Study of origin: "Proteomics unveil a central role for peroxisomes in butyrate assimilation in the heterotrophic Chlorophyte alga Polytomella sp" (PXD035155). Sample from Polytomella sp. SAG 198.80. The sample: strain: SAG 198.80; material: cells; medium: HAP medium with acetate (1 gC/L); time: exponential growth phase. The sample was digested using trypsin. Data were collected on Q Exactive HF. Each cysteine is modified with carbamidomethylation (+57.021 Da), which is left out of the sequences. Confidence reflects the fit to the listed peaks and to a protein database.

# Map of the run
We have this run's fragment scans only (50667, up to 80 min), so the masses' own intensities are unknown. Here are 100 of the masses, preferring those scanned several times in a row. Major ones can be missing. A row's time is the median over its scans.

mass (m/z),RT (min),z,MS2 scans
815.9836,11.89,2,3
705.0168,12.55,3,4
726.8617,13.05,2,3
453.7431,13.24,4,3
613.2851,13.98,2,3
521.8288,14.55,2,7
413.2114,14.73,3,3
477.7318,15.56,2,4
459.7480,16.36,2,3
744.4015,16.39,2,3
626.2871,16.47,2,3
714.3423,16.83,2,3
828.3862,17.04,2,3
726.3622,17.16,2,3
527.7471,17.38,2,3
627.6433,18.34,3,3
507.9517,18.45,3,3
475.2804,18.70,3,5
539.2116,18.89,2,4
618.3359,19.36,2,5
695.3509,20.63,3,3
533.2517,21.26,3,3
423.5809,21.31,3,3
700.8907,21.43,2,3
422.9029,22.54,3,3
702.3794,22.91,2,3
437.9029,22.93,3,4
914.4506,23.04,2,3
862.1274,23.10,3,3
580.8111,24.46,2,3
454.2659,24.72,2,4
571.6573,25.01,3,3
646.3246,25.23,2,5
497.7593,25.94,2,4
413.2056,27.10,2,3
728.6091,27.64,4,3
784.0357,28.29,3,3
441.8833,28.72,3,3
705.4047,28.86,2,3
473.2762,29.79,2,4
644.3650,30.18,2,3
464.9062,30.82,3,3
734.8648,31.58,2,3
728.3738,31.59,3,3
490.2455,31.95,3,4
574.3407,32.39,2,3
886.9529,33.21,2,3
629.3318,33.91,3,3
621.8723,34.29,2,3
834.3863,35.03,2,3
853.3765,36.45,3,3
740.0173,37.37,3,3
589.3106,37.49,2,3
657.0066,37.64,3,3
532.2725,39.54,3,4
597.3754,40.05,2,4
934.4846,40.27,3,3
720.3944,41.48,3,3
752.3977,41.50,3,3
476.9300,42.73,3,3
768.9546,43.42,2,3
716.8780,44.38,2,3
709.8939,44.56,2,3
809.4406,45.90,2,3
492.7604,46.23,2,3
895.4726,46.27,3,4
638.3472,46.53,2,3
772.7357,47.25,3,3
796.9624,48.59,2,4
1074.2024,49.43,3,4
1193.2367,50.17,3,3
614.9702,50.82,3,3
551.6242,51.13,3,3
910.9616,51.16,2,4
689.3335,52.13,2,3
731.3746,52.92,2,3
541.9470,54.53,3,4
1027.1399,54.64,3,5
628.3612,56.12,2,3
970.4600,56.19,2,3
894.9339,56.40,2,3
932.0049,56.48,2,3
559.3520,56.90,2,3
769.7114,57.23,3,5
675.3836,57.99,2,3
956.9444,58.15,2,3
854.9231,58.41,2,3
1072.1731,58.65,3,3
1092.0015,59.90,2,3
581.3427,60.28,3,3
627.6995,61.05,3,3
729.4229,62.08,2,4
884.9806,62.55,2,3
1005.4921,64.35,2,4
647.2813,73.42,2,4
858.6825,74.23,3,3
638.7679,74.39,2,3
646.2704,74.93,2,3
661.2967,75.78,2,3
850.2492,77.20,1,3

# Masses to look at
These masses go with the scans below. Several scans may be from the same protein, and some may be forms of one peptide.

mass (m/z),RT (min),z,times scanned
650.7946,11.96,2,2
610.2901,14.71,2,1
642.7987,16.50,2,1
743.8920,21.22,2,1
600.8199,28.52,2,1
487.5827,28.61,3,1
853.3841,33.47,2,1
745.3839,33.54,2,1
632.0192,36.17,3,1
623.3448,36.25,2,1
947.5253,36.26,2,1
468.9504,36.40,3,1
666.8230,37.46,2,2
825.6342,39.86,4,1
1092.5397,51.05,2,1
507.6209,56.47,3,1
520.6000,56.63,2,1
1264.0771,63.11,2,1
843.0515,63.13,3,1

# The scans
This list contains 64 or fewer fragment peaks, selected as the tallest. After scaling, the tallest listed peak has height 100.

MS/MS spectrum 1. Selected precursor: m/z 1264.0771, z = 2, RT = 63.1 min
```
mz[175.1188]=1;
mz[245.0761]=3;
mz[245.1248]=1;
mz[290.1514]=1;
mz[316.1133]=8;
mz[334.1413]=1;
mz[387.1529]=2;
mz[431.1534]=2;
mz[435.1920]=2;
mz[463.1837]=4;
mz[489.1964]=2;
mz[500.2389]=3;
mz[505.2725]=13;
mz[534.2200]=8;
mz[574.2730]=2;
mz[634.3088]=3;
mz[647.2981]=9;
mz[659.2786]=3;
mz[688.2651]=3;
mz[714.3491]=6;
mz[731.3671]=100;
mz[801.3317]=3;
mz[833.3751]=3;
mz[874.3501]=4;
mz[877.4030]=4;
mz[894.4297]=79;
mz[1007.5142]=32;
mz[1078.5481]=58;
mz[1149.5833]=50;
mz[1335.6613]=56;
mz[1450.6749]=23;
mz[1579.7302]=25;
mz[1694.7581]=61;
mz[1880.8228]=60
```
Fragment matches: y1 at 175.12, y5 at 505.27, y6 at 634.31, y7 at 731.37, y8 at 894.43, y9 at 1007.51, y10 at 1078.55, y11 at 1149.58, y12 at 1335.66, y13 at 1450.67, y14 at 1579.73, y15 at 1694.76, y16 at 1880.82, b2 at 245.08, b3 at 316.11, b4 at 463.18, b5 at 534.22, b6 at 647.30, b7 at 833.38, y2-NH3 at 245.12, y7-NH3 at 714.35, y8-NH3 at 877.40, AFA internal at 290.15, WDE internal at 431.15
Best candidate: DEAFALWDEDWAALYPEGSVSR (very high, 99%)
Source protein: MTHFR SAM-binding regulatory domain-containing protein (PPAR00522_LOCUS14581, A0A7S0YJX9, Polytomella parva)

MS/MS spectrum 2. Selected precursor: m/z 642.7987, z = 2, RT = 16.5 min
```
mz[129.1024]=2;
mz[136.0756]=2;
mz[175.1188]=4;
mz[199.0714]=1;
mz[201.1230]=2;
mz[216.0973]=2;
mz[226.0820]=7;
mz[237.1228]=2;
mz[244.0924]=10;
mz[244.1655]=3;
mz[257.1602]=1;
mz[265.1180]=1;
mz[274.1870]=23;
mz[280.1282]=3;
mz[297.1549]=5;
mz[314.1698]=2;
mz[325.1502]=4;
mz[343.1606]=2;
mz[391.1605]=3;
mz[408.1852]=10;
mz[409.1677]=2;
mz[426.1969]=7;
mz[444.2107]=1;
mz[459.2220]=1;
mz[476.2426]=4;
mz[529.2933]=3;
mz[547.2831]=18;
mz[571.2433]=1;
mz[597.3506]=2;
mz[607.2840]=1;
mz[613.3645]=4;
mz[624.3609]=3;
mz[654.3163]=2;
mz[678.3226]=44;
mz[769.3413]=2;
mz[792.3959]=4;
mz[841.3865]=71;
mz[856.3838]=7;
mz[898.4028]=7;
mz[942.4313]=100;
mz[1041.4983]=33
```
Fragment matches: y1 at 175.12, y2 at 274.19, y4 at 476.24, y5 at 547.28, y6 at 678.32, y7 at 841.39, y8 at 942.43, y9 at 1041.50, b2 at 244.09, b3 at 343.16, b4 at 444.21, y2-NH3 at 257.16, y4-NH3 at 459.22, b2-H2O at 226.08, b3-H2O at 325.15, b4-H2O at 426.20, a2 at 216.10, VT internal at 201.12, TY-CO internal at 237.12, TY internal at 265.12, imm(Y) at 136.08
Best candidate: ENVTYMASDVR (very high, 99%)
Source protein: MTHFR SAM-binding regulatory domain-containing protein (PPAR00522_LOCUS14581, A0A7S0YJX9, Polytomella parva)

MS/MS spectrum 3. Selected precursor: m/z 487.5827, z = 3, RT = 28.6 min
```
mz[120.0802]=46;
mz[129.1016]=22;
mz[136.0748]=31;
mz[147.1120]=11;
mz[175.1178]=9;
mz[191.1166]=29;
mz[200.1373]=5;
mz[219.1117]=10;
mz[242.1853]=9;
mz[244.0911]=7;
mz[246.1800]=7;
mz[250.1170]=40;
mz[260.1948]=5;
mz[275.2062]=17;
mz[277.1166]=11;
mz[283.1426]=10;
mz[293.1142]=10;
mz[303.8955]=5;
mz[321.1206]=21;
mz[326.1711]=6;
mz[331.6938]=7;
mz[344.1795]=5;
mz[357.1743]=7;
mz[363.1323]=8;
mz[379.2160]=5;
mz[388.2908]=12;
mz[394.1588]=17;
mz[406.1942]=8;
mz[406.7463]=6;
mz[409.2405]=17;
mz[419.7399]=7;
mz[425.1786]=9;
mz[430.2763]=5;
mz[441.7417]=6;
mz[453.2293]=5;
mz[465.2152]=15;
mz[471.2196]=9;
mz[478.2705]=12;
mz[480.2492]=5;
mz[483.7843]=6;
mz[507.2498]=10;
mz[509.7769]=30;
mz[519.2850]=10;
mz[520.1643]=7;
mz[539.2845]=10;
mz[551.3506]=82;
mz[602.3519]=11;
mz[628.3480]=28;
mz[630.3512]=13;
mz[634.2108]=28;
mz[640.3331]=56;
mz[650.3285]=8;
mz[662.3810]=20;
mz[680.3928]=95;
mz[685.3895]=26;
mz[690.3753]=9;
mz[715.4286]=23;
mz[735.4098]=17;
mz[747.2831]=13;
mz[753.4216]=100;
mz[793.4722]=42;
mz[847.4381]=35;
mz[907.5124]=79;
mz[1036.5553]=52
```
Fragment matches: y1 at 147.11, y2 at 275.21, y3 at 388.29, y4 at 551.35, y5 at 680.39, y6 at 793.47, y7 at 907.51, y8 at 1036.56, b3 at 425.18, y1-H2O at 129.10, y5-H2O at 662.38, y5-H2O²⁺ at 331.69, y8-H2O²⁺ at 509.78, a2 at 250.12, LK internal at 242.19, EN internal at 244.09, FE internal at 277.12, ENI internal at 357.17, IEY internal at 406.19, imm(F) at 120.08, imm(Y) at 136.07
Best candidate: NYFENIEYLKK (very high, 99%)
Source protein: MTHFR SAM-binding regulatory domain-containing protein (PPAR00522_LOCUS14581, A0A7S0YJX9, Polytomella parva)

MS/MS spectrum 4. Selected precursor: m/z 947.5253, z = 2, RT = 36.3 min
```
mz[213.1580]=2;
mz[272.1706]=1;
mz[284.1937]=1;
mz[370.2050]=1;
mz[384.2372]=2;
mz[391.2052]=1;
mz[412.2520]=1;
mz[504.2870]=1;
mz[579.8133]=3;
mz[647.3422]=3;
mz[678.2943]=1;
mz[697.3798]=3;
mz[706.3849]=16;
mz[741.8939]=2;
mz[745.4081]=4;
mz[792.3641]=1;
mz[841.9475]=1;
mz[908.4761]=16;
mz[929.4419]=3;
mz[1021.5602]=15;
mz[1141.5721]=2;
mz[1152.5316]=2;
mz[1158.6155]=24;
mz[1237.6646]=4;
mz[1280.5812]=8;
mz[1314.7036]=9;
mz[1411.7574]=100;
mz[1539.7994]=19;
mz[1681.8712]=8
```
Fragment matches: y6 at 745.41, y7 at 908.48, y8 at 1021.56, y9 at 1158.62, y9²⁺ at 579.81, y11 at 1314.70, y12 at 1411.76, y12²⁺ at 706.38, y13²⁺ at 741.89, y14 at 1539.80, y16 at 1681.87, b2 at 213.16, b3 at 284.19, b5 at 412.25, y12-H2O²⁺ at 697.38, PGVH internal at 391.21, PGVHL internal at 504.29
Best candidate: VLAAGAPGVHLYTLNLER (very high, 99%)
Source protein: MTHFR SAM-binding regulatory domain-containing protein (PPAR00522_LOCUS14581, A0A7S0YJX9, Polytomella parva)

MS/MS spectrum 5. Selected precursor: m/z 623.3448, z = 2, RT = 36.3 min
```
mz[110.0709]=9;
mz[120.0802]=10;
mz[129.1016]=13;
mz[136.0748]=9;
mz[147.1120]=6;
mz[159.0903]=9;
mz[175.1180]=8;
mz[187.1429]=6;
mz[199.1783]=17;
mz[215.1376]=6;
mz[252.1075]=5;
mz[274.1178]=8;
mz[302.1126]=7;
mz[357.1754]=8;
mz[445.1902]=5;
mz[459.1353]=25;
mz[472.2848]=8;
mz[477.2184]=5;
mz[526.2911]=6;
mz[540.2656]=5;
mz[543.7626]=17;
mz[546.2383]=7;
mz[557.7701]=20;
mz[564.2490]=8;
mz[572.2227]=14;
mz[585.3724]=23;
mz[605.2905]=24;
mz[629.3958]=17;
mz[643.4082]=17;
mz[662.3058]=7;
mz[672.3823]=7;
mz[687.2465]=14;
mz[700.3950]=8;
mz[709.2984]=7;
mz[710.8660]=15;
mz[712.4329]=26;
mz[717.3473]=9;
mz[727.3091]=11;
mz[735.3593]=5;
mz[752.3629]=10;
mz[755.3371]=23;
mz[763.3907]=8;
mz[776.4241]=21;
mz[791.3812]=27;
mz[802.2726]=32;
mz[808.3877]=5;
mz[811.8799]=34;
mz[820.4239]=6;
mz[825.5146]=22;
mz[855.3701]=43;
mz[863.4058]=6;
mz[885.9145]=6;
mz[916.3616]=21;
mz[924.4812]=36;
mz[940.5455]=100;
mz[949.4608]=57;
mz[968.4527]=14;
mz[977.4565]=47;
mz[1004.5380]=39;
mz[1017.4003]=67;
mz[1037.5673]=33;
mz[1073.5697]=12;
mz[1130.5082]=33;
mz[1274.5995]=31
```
Fragment matches: y1 at 175.12, y5 at 629.40, y6 at 776.42, y8 at 1004.54, b3 at 357.18, y6-CH4SO at 712.43, y7-CH4SO at 825.51, y8-CH4SO at 940.55
Best candidate: LQDIM(ox)VELLR (high, 90%)
Source protein: Nitroreductase domain-containing protein (PPAR00522_LOCUS6584, A0A7S0UZA5, Polytomella parva)

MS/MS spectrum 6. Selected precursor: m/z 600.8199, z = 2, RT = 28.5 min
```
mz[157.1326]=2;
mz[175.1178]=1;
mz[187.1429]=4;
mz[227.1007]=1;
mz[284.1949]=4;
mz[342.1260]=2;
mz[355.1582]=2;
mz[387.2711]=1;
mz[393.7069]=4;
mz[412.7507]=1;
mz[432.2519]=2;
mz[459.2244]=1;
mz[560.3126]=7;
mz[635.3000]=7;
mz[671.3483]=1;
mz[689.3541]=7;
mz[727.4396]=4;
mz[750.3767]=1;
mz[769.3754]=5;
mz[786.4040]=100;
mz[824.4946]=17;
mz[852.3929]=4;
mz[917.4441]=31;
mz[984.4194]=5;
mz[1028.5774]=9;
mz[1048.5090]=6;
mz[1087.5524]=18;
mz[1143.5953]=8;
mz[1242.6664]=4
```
Fragment matches: y1 at 175.12, y4 at 432.25, y5 at 560.31, y6 at 689.35, y7 at 786.40, y7²⁺ at 393.71, y8 at 917.44, y8²⁺ at 459.22, y10 at 1087.55, b3 at 284.19, y6-H2O at 671.35, y7-NH3 at 769.38, PE internal at 227.10, PEQ internal at 355.16
Best candidate: LGIMPEQLGSR (very high, 99%)
Source protein: MTHFR SAM-binding regulatory domain-containing protein (PPAR00522_LOCUS14581, A0A7S0YJX9, Polytomella parva)

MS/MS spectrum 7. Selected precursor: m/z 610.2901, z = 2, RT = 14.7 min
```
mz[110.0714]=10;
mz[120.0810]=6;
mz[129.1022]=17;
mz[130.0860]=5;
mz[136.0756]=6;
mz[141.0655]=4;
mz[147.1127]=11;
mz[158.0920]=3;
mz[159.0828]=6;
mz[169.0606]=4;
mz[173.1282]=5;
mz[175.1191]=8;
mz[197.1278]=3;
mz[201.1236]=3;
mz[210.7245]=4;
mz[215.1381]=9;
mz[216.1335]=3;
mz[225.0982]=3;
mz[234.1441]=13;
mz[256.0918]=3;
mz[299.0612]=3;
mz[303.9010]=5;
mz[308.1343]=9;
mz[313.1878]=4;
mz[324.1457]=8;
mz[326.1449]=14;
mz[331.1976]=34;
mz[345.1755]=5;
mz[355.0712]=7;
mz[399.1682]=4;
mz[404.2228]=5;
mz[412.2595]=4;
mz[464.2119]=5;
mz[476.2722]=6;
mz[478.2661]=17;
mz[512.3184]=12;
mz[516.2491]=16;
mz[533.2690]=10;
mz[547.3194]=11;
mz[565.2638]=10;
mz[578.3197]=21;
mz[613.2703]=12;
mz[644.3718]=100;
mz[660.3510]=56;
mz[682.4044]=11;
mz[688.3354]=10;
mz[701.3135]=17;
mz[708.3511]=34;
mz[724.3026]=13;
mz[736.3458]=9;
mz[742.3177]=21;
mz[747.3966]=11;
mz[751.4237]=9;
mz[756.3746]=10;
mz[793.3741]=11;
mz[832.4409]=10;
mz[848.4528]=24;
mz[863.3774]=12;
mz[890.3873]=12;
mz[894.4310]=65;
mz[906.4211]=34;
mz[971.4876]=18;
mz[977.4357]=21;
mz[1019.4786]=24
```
Fragment matches: y1 at 147.11, y2 at 234.14, y3 at 331.20, y4 at 478.27, y6 at 708.35, y7 at 894.43, y8²⁺ at 516.25, b3 at 326.14, b5 at 613.27, b6 at 742.32, y1-H2O at 129.10, y1-NH3 at 130.09, y2-H2O at 216.13, y3-H2O at 313.19, b3-H2O at 308.13, b6-H2O at 724.30, imm(H) at 110.07, imm(F) at 120.08
Best candidate: TSHWTEFPSK (very high, 99%)
Source protein: MTHFR SAM-binding regulatory domain-containing protein (PPAR00522_LOCUS14581, A0A7S0YJX9, Polytomella parva)

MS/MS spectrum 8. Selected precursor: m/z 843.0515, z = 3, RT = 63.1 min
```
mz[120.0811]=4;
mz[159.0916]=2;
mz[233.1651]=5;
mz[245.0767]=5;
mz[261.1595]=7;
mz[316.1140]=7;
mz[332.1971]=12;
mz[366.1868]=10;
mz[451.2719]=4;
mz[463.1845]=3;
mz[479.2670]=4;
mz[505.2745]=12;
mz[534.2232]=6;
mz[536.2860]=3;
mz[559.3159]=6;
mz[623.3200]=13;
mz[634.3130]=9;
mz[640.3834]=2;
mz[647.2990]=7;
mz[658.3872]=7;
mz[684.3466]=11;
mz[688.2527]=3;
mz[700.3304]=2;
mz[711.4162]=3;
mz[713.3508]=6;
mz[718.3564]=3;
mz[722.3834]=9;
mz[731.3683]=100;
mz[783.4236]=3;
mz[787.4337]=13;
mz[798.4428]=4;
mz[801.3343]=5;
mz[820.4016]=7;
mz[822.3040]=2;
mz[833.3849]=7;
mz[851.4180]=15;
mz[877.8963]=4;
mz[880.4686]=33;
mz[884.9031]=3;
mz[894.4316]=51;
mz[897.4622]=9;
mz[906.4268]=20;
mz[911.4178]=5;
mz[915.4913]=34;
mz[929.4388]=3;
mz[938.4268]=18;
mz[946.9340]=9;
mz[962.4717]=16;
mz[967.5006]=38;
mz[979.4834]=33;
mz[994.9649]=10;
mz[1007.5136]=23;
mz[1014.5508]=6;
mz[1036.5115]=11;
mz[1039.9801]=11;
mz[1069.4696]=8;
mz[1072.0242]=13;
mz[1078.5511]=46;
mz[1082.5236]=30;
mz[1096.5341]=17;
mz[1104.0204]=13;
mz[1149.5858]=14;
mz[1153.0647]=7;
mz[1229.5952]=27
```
The same neutral mass as scan 1, in a different charge state and at about the same time. Recurring here: that scan's b7, y5, y6, y7, y8, y9, y10 and y11.
Fragment matches: y5 at 505.27, y6 at 634.31, y7 at 731.37, y7²⁺ at 366.19, y8 at 894.43, y9 at 1007.51, y10 at 1078.55, y11 at 1149.59, b2 at 245.08, b3 at 316.11, b4 at 463.18, b5 at 534.22, b6 at 647.30, b7 at 833.38, y7-H2O at 713.35, FAL internal at 332.20, imm(F) at 120.08, imm(W) at 159.09
Best candidate: DEAFALWDEDWAALYPEGSVSR (very high, 99%)
Source protein: MTHFR SAM-binding regulatory domain-containing protein (PPAR00522_LOCUS14581, A0A7S0YJX9, Polytomella parva)

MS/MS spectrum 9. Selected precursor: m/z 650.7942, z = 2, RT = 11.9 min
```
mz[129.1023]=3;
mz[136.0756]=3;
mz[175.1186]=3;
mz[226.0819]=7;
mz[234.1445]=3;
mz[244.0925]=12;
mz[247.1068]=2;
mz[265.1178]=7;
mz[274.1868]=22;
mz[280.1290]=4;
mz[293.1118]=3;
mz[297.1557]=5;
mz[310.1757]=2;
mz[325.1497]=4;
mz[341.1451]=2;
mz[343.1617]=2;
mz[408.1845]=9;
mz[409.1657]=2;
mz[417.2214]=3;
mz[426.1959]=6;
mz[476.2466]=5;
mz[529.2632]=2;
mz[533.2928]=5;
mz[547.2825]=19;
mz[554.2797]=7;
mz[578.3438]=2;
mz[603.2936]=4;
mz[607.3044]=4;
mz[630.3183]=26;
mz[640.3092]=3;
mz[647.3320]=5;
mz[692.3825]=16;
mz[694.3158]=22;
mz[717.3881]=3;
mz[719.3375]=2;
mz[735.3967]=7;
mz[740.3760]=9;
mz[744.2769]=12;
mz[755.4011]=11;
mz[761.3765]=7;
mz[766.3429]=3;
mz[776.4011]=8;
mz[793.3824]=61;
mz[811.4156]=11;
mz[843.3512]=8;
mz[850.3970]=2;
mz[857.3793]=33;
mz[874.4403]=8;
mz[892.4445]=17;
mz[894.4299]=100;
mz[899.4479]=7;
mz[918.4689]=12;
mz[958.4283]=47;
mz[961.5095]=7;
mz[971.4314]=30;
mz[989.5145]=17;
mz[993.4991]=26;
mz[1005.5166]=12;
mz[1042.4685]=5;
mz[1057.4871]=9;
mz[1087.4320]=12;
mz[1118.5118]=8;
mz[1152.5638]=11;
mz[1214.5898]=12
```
Relative to scan 2, the neutral mass is about 15.99 Da heavier. The peaks in common include that scan's b2, b3, y1, y2, y4 and y5. Moved by the same mass: that scan's y6 to 694.32, y7 to 857.38, y8 to 958.43, y9 to 1057.49.
Fragment matches: y1 at 175.12, y2 at 274.19, y4 at 476.25, y5 at 547.28, y6 at 694.32, y7 at 857.38, y8 at 958.43, y9 at 1057.49, b2 at 244.09, b3 at 343.16, y6-CH4SO at 630.32, y7-CH4SO at 793.38, y8-CH4SO at 894.43, y9-CH4SO at 993.50, b2-H2O at 226.08, b3-H2O at 325.15, b4-H2O at 426.20, imm(Y) at 136.08
Best candidate: ENVTYM(ox)ASDVR (very high, 99%)
Source protein: MTHFR SAM-binding regulatory domain-containing protein (PPAR00522_LOCUS14581, A0A7S0YJX9, Polytomella parva)

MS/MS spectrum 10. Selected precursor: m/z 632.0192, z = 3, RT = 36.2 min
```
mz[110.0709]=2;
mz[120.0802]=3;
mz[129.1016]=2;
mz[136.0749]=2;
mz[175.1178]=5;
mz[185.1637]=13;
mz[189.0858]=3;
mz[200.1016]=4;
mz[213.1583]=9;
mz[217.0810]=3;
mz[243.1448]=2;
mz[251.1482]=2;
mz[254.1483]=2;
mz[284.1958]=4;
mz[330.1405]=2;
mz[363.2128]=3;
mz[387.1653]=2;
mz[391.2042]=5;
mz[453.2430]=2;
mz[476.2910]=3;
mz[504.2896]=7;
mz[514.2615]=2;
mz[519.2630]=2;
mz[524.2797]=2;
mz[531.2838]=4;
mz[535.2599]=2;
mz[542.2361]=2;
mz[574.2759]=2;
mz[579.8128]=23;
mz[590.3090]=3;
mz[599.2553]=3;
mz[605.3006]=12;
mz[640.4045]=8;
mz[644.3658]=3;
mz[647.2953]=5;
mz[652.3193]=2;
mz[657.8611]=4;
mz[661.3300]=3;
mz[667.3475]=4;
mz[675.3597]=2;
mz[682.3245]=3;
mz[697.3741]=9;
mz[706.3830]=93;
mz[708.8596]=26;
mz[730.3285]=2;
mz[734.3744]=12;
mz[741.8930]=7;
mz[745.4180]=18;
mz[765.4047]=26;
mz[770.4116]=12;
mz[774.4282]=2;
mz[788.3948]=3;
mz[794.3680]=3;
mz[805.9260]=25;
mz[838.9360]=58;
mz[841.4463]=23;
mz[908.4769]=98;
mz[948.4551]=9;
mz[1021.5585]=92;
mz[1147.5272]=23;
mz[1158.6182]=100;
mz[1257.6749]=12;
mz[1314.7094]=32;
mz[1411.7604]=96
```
Same neutral mass as scan 4, in a different charge state and at about the same time. The peaks in common include that scan's y7, y8, y9, y9²⁺, y11, y12, y12²⁺ and y13²⁺.
Fragment matches: y1 at 175.12, y4 at 531.28, y5 at 644.37, y6 at 745.42, y7 at 908.48, y8 at 1021.56, y9 at 1158.62, y9²⁺ at 579.81, y10 at 1257.67, y11 at 1314.71, y11²⁺ at 657.86, y12 at 1411.76, y12²⁺ at 706.38, y13²⁺ at 741.89, y14²⁺ at 770.41, y15²⁺ at 805.93, y16²⁺ at 841.45, b2 at 213.16, b3 at 284.20, y4-NH3 at 514.26, y12-H2O²⁺ at 697.37, a2 at 185.16, AAG internal at 200.10, HL internal at 251.15, PGV internal at 254.15, PGVH internal at 391.20, PGVHL internal at 504.29, PGVHLY internal at 667.35, imm(H) at 110.07, imm(Y) at 136.07
Best candidate: VLAAGAPGVHLYTLNLER (very high, 99%)
Source protein: MTHFR SAM-binding regulatory domain-containing protein (PPAR00522_LOCUS14581, A0A7S0YJX9, Polytomella parva)

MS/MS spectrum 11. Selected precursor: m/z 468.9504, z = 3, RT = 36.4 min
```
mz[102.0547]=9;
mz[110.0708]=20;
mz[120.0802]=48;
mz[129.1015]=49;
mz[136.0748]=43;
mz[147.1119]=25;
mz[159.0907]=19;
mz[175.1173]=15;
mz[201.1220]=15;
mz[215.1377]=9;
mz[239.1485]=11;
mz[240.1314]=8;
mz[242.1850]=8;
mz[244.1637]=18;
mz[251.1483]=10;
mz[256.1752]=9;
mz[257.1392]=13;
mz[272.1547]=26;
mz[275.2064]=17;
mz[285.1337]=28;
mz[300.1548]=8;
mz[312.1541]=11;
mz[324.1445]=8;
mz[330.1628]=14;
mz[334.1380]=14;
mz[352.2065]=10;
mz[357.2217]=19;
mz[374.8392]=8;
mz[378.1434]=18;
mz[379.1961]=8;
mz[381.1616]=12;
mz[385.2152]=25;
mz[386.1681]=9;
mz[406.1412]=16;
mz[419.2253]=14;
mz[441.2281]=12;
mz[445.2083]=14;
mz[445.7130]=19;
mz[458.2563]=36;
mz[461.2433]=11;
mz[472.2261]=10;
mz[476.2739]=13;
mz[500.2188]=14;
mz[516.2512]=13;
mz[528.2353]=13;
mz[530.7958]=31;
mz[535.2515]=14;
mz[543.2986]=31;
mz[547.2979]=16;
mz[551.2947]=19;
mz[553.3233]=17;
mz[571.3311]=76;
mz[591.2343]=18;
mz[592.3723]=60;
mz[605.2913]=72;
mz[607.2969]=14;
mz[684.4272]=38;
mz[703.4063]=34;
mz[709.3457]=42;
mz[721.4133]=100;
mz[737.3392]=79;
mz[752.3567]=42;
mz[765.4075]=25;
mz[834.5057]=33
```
Fragment matches: y1 at 147.11, y2 at 275.21, y5 at 592.37, y6 at 721.41, y7 at 834.51, b2 at 242.19, b4 at 458.26, b5 at 571.33, b6 at 684.43, y1-H2O at 129.10, y6-H2O at 703.41, y6-H2O²⁺ at 352.21, b4-NH3 at 441.23, b5-H2O at 553.32, LEG internal at 300.15, LSE-H2O internal at 312.15, LSE internal at 330.16, EGF internal at 334.14, imm(E) at 102.05, imm(F) at 120.08
Best candidate: KLSELLEGFIKK (very high, 99%)
Source protein: Translation initiation factor IF2/IF5 domain-containing protein (PPAR00522_LOCUS9651, A0A7S0V1M0, Polytomella parva)

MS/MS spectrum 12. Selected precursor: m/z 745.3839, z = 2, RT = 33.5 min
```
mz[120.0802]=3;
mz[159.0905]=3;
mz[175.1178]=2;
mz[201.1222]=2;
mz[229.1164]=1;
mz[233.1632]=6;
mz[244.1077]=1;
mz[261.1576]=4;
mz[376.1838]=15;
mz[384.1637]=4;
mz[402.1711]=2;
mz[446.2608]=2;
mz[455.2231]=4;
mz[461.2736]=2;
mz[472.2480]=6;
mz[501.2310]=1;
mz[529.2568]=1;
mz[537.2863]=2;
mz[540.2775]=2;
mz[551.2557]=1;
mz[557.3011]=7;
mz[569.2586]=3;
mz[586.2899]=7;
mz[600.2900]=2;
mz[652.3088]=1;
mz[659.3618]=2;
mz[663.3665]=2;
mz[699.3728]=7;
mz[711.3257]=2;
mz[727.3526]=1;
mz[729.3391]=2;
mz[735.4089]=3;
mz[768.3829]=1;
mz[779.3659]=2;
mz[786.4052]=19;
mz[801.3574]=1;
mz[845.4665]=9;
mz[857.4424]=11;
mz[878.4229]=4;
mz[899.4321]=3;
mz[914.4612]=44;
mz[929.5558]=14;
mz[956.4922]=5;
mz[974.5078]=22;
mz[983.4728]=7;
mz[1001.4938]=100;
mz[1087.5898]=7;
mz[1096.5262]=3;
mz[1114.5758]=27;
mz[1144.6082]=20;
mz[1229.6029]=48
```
Fragment matches: y4 at 446.26, y6 at 659.36, y8 at 845.47, y9 at 974.51, y10 at 1087.59, y11 at 1144.61, b4 at 402.17, y9-H2O at 956.49, b4-H2O at 384.16, imm(W) at 159.09
Best candidate: ASWGIEVSNVEAVK with an M+1 precursor (high, 90%)
Source protein: MTHFR SAM-binding regulatory domain-containing protein (PPAR00522_LOCUS14581, A0A7S0YJX9, Polytomella parva)

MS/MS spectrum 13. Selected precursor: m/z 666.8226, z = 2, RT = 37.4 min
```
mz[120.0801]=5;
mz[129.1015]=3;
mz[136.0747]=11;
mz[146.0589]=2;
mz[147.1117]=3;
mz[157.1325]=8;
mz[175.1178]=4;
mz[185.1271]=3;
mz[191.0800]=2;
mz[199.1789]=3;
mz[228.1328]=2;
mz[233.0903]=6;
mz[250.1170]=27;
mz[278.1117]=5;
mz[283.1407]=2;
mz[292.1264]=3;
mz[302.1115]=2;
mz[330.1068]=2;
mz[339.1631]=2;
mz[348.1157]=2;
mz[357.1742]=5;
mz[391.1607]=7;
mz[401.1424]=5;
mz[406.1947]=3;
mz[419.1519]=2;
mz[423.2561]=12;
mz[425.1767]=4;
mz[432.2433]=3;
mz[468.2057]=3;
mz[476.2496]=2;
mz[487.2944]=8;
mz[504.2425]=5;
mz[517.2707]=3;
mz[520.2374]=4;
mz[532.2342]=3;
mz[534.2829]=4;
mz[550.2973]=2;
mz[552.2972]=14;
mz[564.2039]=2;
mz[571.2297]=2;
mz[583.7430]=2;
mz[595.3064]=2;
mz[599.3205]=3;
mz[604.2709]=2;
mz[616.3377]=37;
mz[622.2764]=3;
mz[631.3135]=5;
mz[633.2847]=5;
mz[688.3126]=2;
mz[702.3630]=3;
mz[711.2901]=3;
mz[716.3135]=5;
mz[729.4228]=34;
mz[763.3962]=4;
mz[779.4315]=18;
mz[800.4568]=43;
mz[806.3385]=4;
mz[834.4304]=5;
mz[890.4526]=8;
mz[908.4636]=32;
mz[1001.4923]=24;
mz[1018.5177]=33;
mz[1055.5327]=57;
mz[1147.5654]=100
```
Compared with scan 3, this peptide measures about 128.10 Da lighter. Recurring here: scan 3's b3 and y1. Shifted by that mass: that scan's y4 to 423.26 (y3 here), y5 to 552.30 (y4 here), y8 to 908.46 (y7 here).
Fragment matches: y1 at 147.11, y3 at 423.26, y4 at 552.30, y7 at 908.46, y8 at 1055.53, b2 at 278.11, b3 at 425.18, y1-H2O at 129.10, y4-H2O at 534.28, y7-H2O at 890.45, a2 at 250.12, ENI-H2O internal at 339.16, ENI internal at 357.17, FEN internal at 391.16, IEY internal at 406.19, FENI internal at 504.24, NIEY internal at 520.24, imm(F) at 120.08, imm(Y) at 136.07
Best candidate: NYFENIEYLK (very high, 99%)
Source protein: MTHFR SAM-binding regulatory domain-containing protein (PPAR00522_LOCUS14581, A0A7S0YJX9, Polytomella parva)

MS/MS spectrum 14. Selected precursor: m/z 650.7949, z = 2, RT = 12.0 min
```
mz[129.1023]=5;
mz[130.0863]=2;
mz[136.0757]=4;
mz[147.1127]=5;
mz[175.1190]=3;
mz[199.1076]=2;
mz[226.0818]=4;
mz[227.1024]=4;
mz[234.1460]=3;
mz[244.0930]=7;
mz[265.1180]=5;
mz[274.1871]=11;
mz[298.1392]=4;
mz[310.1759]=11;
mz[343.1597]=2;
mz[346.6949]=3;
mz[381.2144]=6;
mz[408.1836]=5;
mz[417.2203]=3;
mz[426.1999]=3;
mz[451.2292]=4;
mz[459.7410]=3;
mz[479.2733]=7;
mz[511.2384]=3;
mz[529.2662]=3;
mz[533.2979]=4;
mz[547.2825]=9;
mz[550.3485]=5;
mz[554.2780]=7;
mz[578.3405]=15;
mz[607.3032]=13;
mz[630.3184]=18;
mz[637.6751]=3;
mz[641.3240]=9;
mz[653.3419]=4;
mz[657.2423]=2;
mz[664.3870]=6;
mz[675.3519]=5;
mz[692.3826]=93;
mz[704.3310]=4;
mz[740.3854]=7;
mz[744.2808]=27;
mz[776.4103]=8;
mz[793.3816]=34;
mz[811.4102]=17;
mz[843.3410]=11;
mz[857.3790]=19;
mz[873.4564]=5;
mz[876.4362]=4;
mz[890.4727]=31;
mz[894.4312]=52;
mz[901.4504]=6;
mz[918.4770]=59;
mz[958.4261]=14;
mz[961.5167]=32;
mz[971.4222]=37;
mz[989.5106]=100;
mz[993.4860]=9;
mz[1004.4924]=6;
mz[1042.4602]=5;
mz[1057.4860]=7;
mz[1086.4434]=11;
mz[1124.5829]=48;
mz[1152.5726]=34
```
Same precursor as scan 9 and at about the same time. Recurring here: scan 9's b2, b3, y1, y2, y5, y7, y8 and y9.
Fragment matches: y1 at 175.12, y2 at 274.19, y5 at 547.28, y7 at 857.38, y8 at 958.43, y9 at 1057.49, b2 at 244.09, b3 at 343.16, y5-H2O at 529.27, y6-CH4SO at 630.32, y7-CH4SO at 793.38, y8-CH4SO at 894.43, b2-H2O at 226.08, b4-H2O at 426.20, imm(Y) at 136.08
Best candidate: ENVTYM(ox)ASDVR (high, 90%)
Source protein: MTHFR SAM-binding regulatory domain-containing protein (PPAR00522_LOCUS14581, A0A7S0YJX9, Polytomella parva)

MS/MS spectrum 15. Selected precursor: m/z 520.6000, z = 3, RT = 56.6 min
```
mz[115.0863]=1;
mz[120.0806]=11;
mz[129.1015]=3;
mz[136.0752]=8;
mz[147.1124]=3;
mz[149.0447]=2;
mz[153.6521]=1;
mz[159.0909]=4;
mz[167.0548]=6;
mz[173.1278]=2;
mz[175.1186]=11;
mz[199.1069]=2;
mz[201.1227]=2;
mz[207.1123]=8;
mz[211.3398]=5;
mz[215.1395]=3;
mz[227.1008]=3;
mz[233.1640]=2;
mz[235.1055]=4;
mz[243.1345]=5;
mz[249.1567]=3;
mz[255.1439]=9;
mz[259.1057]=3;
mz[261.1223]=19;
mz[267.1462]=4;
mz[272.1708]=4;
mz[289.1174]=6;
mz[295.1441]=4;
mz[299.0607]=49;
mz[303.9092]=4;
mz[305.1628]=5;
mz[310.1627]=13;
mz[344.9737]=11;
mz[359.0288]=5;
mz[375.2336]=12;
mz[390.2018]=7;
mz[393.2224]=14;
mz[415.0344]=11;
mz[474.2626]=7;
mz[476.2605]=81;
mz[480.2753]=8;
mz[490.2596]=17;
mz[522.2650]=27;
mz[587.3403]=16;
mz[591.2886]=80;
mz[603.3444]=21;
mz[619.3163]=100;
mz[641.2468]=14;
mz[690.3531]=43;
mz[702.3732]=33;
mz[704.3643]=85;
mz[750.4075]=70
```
Fragment matches: y1 at 175.12, y3 at 393.22, y4 at 522.27, y5 at 619.32, y5²⁺ at 310.16, y6 at 690.35, b2 at 235.11, y2-NH3 at 305.16, a2 at 207.11, LEF internal at 390.20, imm(F) at 120.08, imm(Y) at 136.08
Best candidate: AYLEFFVAPEAFR (very high, 99%)
Source protein: MTHFR SAM-binding regulatory domain-containing protein (PPAR00522_LOCUS14581, A0A7S0YJX9, Polytomella parva)

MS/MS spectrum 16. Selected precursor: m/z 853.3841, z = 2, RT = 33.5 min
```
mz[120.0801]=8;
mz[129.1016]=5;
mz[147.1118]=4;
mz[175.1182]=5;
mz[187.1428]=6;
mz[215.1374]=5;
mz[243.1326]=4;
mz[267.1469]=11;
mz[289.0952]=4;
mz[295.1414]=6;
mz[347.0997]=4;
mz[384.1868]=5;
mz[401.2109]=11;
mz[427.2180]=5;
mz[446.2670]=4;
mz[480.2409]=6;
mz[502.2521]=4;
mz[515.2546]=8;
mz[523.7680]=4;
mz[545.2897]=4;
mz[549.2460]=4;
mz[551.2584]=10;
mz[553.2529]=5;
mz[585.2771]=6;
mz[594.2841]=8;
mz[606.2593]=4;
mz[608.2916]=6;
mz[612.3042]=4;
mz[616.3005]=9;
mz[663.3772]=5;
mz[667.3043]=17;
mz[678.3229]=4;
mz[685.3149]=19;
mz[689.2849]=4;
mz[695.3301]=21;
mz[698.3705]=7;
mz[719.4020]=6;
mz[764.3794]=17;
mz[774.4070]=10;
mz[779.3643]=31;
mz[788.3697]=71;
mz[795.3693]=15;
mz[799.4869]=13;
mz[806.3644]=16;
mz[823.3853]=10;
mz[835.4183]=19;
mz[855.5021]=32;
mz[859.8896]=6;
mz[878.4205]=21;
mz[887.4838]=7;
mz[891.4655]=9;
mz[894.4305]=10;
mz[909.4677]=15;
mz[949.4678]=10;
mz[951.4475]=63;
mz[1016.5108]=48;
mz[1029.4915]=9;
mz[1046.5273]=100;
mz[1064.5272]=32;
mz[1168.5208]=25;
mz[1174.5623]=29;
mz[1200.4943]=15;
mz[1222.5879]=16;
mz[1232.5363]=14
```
Fragment matches: y1 at 147.11, y4 at 480.24, y5 at 594.28, y6 at 695.33, y7 at 823.39, y8 at 894.43, y9 at 951.45, y10 at 1064.53, b2 at 295.14, y1-H2O at 129.10, y7-NH3 at 806.36, y10-H2O at 1046.53, y10-H2O²⁺ at 523.77, a2 at 267.15, GCE internal at 347.10, imm(F) at 120.08
Best candidate: FFGCELGAQTNFDAK with an M+1 precursor (very high, 99%)
Source protein: Translation initiation factor IF2/IF5 domain-containing protein (PPAR00522_LOCUS9651, A0A7S0V1M0, Polytomella parva)

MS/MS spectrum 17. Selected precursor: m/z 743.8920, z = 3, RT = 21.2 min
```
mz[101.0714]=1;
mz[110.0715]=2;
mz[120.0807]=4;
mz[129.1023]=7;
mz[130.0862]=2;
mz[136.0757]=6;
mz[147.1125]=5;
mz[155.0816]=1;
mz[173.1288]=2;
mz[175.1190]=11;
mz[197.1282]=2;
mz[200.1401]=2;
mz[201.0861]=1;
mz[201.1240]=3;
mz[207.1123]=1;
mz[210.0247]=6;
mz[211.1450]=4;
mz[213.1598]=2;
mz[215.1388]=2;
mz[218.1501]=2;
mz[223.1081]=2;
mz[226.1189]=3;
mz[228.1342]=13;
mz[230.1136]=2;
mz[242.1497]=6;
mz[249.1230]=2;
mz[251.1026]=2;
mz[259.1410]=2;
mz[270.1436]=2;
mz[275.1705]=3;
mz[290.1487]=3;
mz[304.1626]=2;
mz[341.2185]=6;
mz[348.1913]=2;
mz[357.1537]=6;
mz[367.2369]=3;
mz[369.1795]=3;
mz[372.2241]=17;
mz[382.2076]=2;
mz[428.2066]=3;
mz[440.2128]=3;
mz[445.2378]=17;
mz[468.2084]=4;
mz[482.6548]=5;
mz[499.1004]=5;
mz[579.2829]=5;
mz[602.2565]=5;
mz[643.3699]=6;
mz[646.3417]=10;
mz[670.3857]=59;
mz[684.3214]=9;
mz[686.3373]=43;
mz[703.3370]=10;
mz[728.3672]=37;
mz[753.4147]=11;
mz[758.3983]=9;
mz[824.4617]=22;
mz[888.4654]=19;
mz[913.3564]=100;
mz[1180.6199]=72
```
Fragment matches: nothing assigned
Best candidate: unassigned

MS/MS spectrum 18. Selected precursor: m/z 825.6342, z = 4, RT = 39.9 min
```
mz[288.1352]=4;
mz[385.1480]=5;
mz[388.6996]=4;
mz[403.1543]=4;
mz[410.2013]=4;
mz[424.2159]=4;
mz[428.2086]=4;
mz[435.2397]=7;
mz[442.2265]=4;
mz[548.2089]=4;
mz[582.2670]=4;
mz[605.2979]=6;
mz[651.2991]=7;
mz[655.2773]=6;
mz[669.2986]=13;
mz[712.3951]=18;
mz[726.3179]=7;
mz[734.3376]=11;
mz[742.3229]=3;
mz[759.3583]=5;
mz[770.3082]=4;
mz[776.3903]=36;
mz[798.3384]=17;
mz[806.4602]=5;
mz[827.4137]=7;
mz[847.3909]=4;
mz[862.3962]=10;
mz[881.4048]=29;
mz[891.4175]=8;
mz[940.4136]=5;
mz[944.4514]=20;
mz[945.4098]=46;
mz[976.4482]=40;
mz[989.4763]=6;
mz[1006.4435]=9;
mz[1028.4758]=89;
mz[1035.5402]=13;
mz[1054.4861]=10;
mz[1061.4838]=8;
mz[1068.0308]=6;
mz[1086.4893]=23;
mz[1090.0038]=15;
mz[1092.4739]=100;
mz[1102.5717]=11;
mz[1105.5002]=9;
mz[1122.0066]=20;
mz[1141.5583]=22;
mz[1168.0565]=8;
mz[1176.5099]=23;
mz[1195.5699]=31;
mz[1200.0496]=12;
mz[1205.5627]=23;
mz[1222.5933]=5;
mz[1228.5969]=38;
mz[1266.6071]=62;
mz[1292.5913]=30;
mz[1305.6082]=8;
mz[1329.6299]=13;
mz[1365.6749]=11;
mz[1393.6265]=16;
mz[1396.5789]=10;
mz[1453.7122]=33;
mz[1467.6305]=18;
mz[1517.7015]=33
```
Fragment matches: y6 at 776.39, y6²⁺ at 388.70, y7 at 891.42, y8 at 1006.44, y9 at 1105.50, y13 at 1517.70, y13²⁺ at 759.36, y17²⁺ at 976.45, y17³⁺ at 651.30, y19²⁺ at 1086.49, y20²⁺ at 1122.01, y22²⁺ at 1200.05, y6-CH4SO at 712.40, y7-CH4SO at 827.41, y13-CH4SO at 1453.71, y17-CH4SO²⁺ at 944.45, y19-CH4SO²⁺ at 1054.49, y20-CH4SO²⁺ at 1090.00, y22-CH4SO²⁺ at 1168.06, b4-H2O at 403.15, b7-H2O at 770.31, b9-H2O at 940.41
Best candidate: EFGSYFGIGVAGYPEAHPDSIVDDPEQM(ox)KK (high, 90%)
Source protein: MTHFR SAM-binding regulatory domain-containing protein (PPAR00522_LOCUS14581, A0A7S0YJX9, Polytomella parva)

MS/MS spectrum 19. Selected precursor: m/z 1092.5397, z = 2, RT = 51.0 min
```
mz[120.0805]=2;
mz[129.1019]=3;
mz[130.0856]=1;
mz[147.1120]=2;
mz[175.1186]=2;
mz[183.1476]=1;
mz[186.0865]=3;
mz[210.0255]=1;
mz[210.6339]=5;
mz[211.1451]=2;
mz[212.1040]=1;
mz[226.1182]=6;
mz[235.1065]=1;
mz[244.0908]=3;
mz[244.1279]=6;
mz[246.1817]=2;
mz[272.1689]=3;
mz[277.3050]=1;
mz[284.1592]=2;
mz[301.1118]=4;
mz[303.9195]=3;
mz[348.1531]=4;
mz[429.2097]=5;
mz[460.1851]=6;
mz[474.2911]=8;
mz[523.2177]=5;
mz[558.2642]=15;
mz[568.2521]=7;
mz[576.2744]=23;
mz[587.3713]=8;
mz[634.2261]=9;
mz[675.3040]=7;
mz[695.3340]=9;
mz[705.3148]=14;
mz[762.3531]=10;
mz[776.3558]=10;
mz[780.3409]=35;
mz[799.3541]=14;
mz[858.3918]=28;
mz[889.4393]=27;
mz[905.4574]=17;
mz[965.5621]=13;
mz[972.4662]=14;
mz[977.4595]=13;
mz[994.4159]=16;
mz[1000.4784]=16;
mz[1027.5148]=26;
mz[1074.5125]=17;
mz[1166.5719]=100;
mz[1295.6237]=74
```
Fragment matches: y1 at 147.11, y2 at 246.18, y4 at 474.29, y5 at 587.37, y11 at 1166.57, y12 at 1295.62, b2 at 186.09, b3 at 301.11, b4 at 429.21, b5 at 576.27, b6 at 705.31, b7 at 776.36, b8 at 889.44, b15²⁺ at 799.35, y1-H2O at 129.10, y1-NH3 at 130.09, b5-H2O at 558.26, b9-H2O at 1000.48, b13-NH3²⁺ at 675.30, FS internal at 235.11, QD internal at 244.09, DK internal at 244.13, FEA internal at 348.15, CALD internal at 460.19, imm(F) at 120.08
Best candidate: GQDKFEAIEGGFSCALDLVK (very high, 99%)
Source protein: MTHFR SAM-binding regulatory domain-containing protein (PPAR00522_LOCUS14581, A0A7S0YJX9, Polytomella parva)

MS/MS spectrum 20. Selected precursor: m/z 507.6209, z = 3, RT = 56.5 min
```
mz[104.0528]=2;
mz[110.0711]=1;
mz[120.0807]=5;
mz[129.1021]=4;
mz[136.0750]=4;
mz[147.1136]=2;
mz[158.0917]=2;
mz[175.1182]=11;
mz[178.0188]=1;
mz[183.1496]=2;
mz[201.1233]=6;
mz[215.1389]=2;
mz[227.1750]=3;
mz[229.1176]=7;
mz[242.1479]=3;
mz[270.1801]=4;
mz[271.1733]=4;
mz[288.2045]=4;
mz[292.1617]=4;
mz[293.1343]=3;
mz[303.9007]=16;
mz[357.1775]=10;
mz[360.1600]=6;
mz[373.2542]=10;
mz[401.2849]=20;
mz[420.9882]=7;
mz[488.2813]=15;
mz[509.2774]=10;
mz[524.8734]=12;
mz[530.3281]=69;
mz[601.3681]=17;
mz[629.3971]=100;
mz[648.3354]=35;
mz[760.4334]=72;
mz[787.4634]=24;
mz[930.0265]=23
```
Fragment matches: y1 at 175.12, y2 at 288.20, y3 at 401.28, y4 at 530.33, y5 at 629.40, y6 at 760.43, b2 at 292.16, b5 at 648.34, y1-NH3 at 158.09, y2-NH3 at 271.17, DI-CO internal at 201.12, LL internal at 227.18, DI internal at 229.12, LQ internal at 242.15, LQD internal at 357.18, DIM internal at 360.16, imm(M) at 104.05, imm(Y) at 136.08
Best candidate: YKLQDIMVELLR (very high, 99%)
Source protein: Nitroreductase domain-containing protein (PPAR00522_LOCUS6584, A0A7S0UZA5, Polytomella parva)

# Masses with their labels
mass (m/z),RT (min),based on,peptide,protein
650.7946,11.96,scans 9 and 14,ENVTYM(ox)ASDVR,MTHFR SAM-binding regulatory domain-containing protein (A0A7S0YJX9)
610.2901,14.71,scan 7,TSHWTEFPSK,MTHFR SAM-binding regulatory domain-containing protein (A0A7S0YJX9)
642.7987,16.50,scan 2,ENVTYMASDVR,MTHFR SAM-binding regulatory domain-containing protein (A0A7S0YJX9)
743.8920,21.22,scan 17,unlabelled,-
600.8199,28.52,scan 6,LGIMPEQLGSR,MTHFR SAM-binding regulatory domain-containing protein (A0A7S0YJX9)
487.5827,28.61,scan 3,NYFENIEYLKK,MTHFR SAM-binding regulatory domain-containing protein (A0A7S0YJX9)
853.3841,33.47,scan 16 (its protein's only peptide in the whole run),FFGCELGAQTNFDAK with an M+1 precursor,Translation initiation factor IF2/IF5 domain-containing protein (A0A7S0V1M0) (rests on one peptide)
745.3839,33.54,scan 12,ASWGIEVSNVEAVK with an M+1 precursor,MTHFR SAM-binding regulatory domain-containing protein (A0A7S0YJX9)
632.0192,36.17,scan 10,VLAAGAPGVHLYTLNLER,MTHFR SAM-binding regulatory domain-containing protein (A0A7S0YJX9)
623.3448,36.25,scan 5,LQDIM(ox)VELLR,Nitroreductase domain-containing protein (A0A7S0UZA5)
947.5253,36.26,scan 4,VLAAGAPGVHLYTLNLER,MTHFR SAM-binding regulatory domain-containing protein (A0A7S0YJX9)
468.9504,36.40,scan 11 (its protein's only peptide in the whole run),KLSELLEGFIKK,Translation initiation factor IF2/IF5 domain-containing protein (A0A7S0V1M0) (rests on one peptide)
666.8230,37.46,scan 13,NYFENIEYLK,MTHFR SAM-binding regulatory domain-containing protein (A0A7S0YJX9)
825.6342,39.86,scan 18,EFGSYFGIGVAGYPEAHPDSIVDDPEQM(ox)KK,MTHFR SAM-binding regulatory domain-containing protein (A0A7S0YJX9)
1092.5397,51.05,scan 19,GQDKFEAIEGGFSCALDLVK,MTHFR SAM-binding regulatory domain-containing protein (A0A7S0YJX9)
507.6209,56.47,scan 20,YKLQDIMVELLR,Nitroreductase domain-containing protein (A0A7S0UZA5)
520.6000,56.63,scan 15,AYLEFFVAPEAFR,MTHFR SAM-binding regulatory domain-containing protein (A0A7S0YJX9)
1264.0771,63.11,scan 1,DEAFALWDEDWAALYPEGSVSR,MTHFR SAM-binding regulatory domain-containing protein (A0A7S0YJX9)
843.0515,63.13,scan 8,DEAFALWDEDWAALYPEGSVSR,MTHFR SAM-binding regulatory domain-containing protein (A0A7S0YJX9)

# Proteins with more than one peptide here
- Scans 1, 2, 3, 4, 6, 7, 8, 9, 10, 12, 13, 14, 15, 18 and 19: 11 peptides of MTHFR SAM-binding regulatory domain-containing protein (PPAR00522_LOCUS14581, A0A7S0YJX9, Polytomella parva). These scans cover residues 117-136, 141-181, 274-291, 300-310, 345-354, 417-430, 505-517, 527-537 and 579-600 of its 629 residues.
- Scans 5 and 20: 2 peptides of Nitroreductase domain-containing protein (PPAR00522_LOCUS6584, A0A7S0UZA5, Polytomella parva). These scans cover residues 144-155 of its 288 residues.
- Scans 11 and 16: 2 peptides of Translation initiation factor IF2/IF5 domain-containing protein (PPAR00522_LOCUS9651, A0A7S0V1M0, Polytomella parva). These scans cover residues 56-70 and 84-95 of its 222 residues.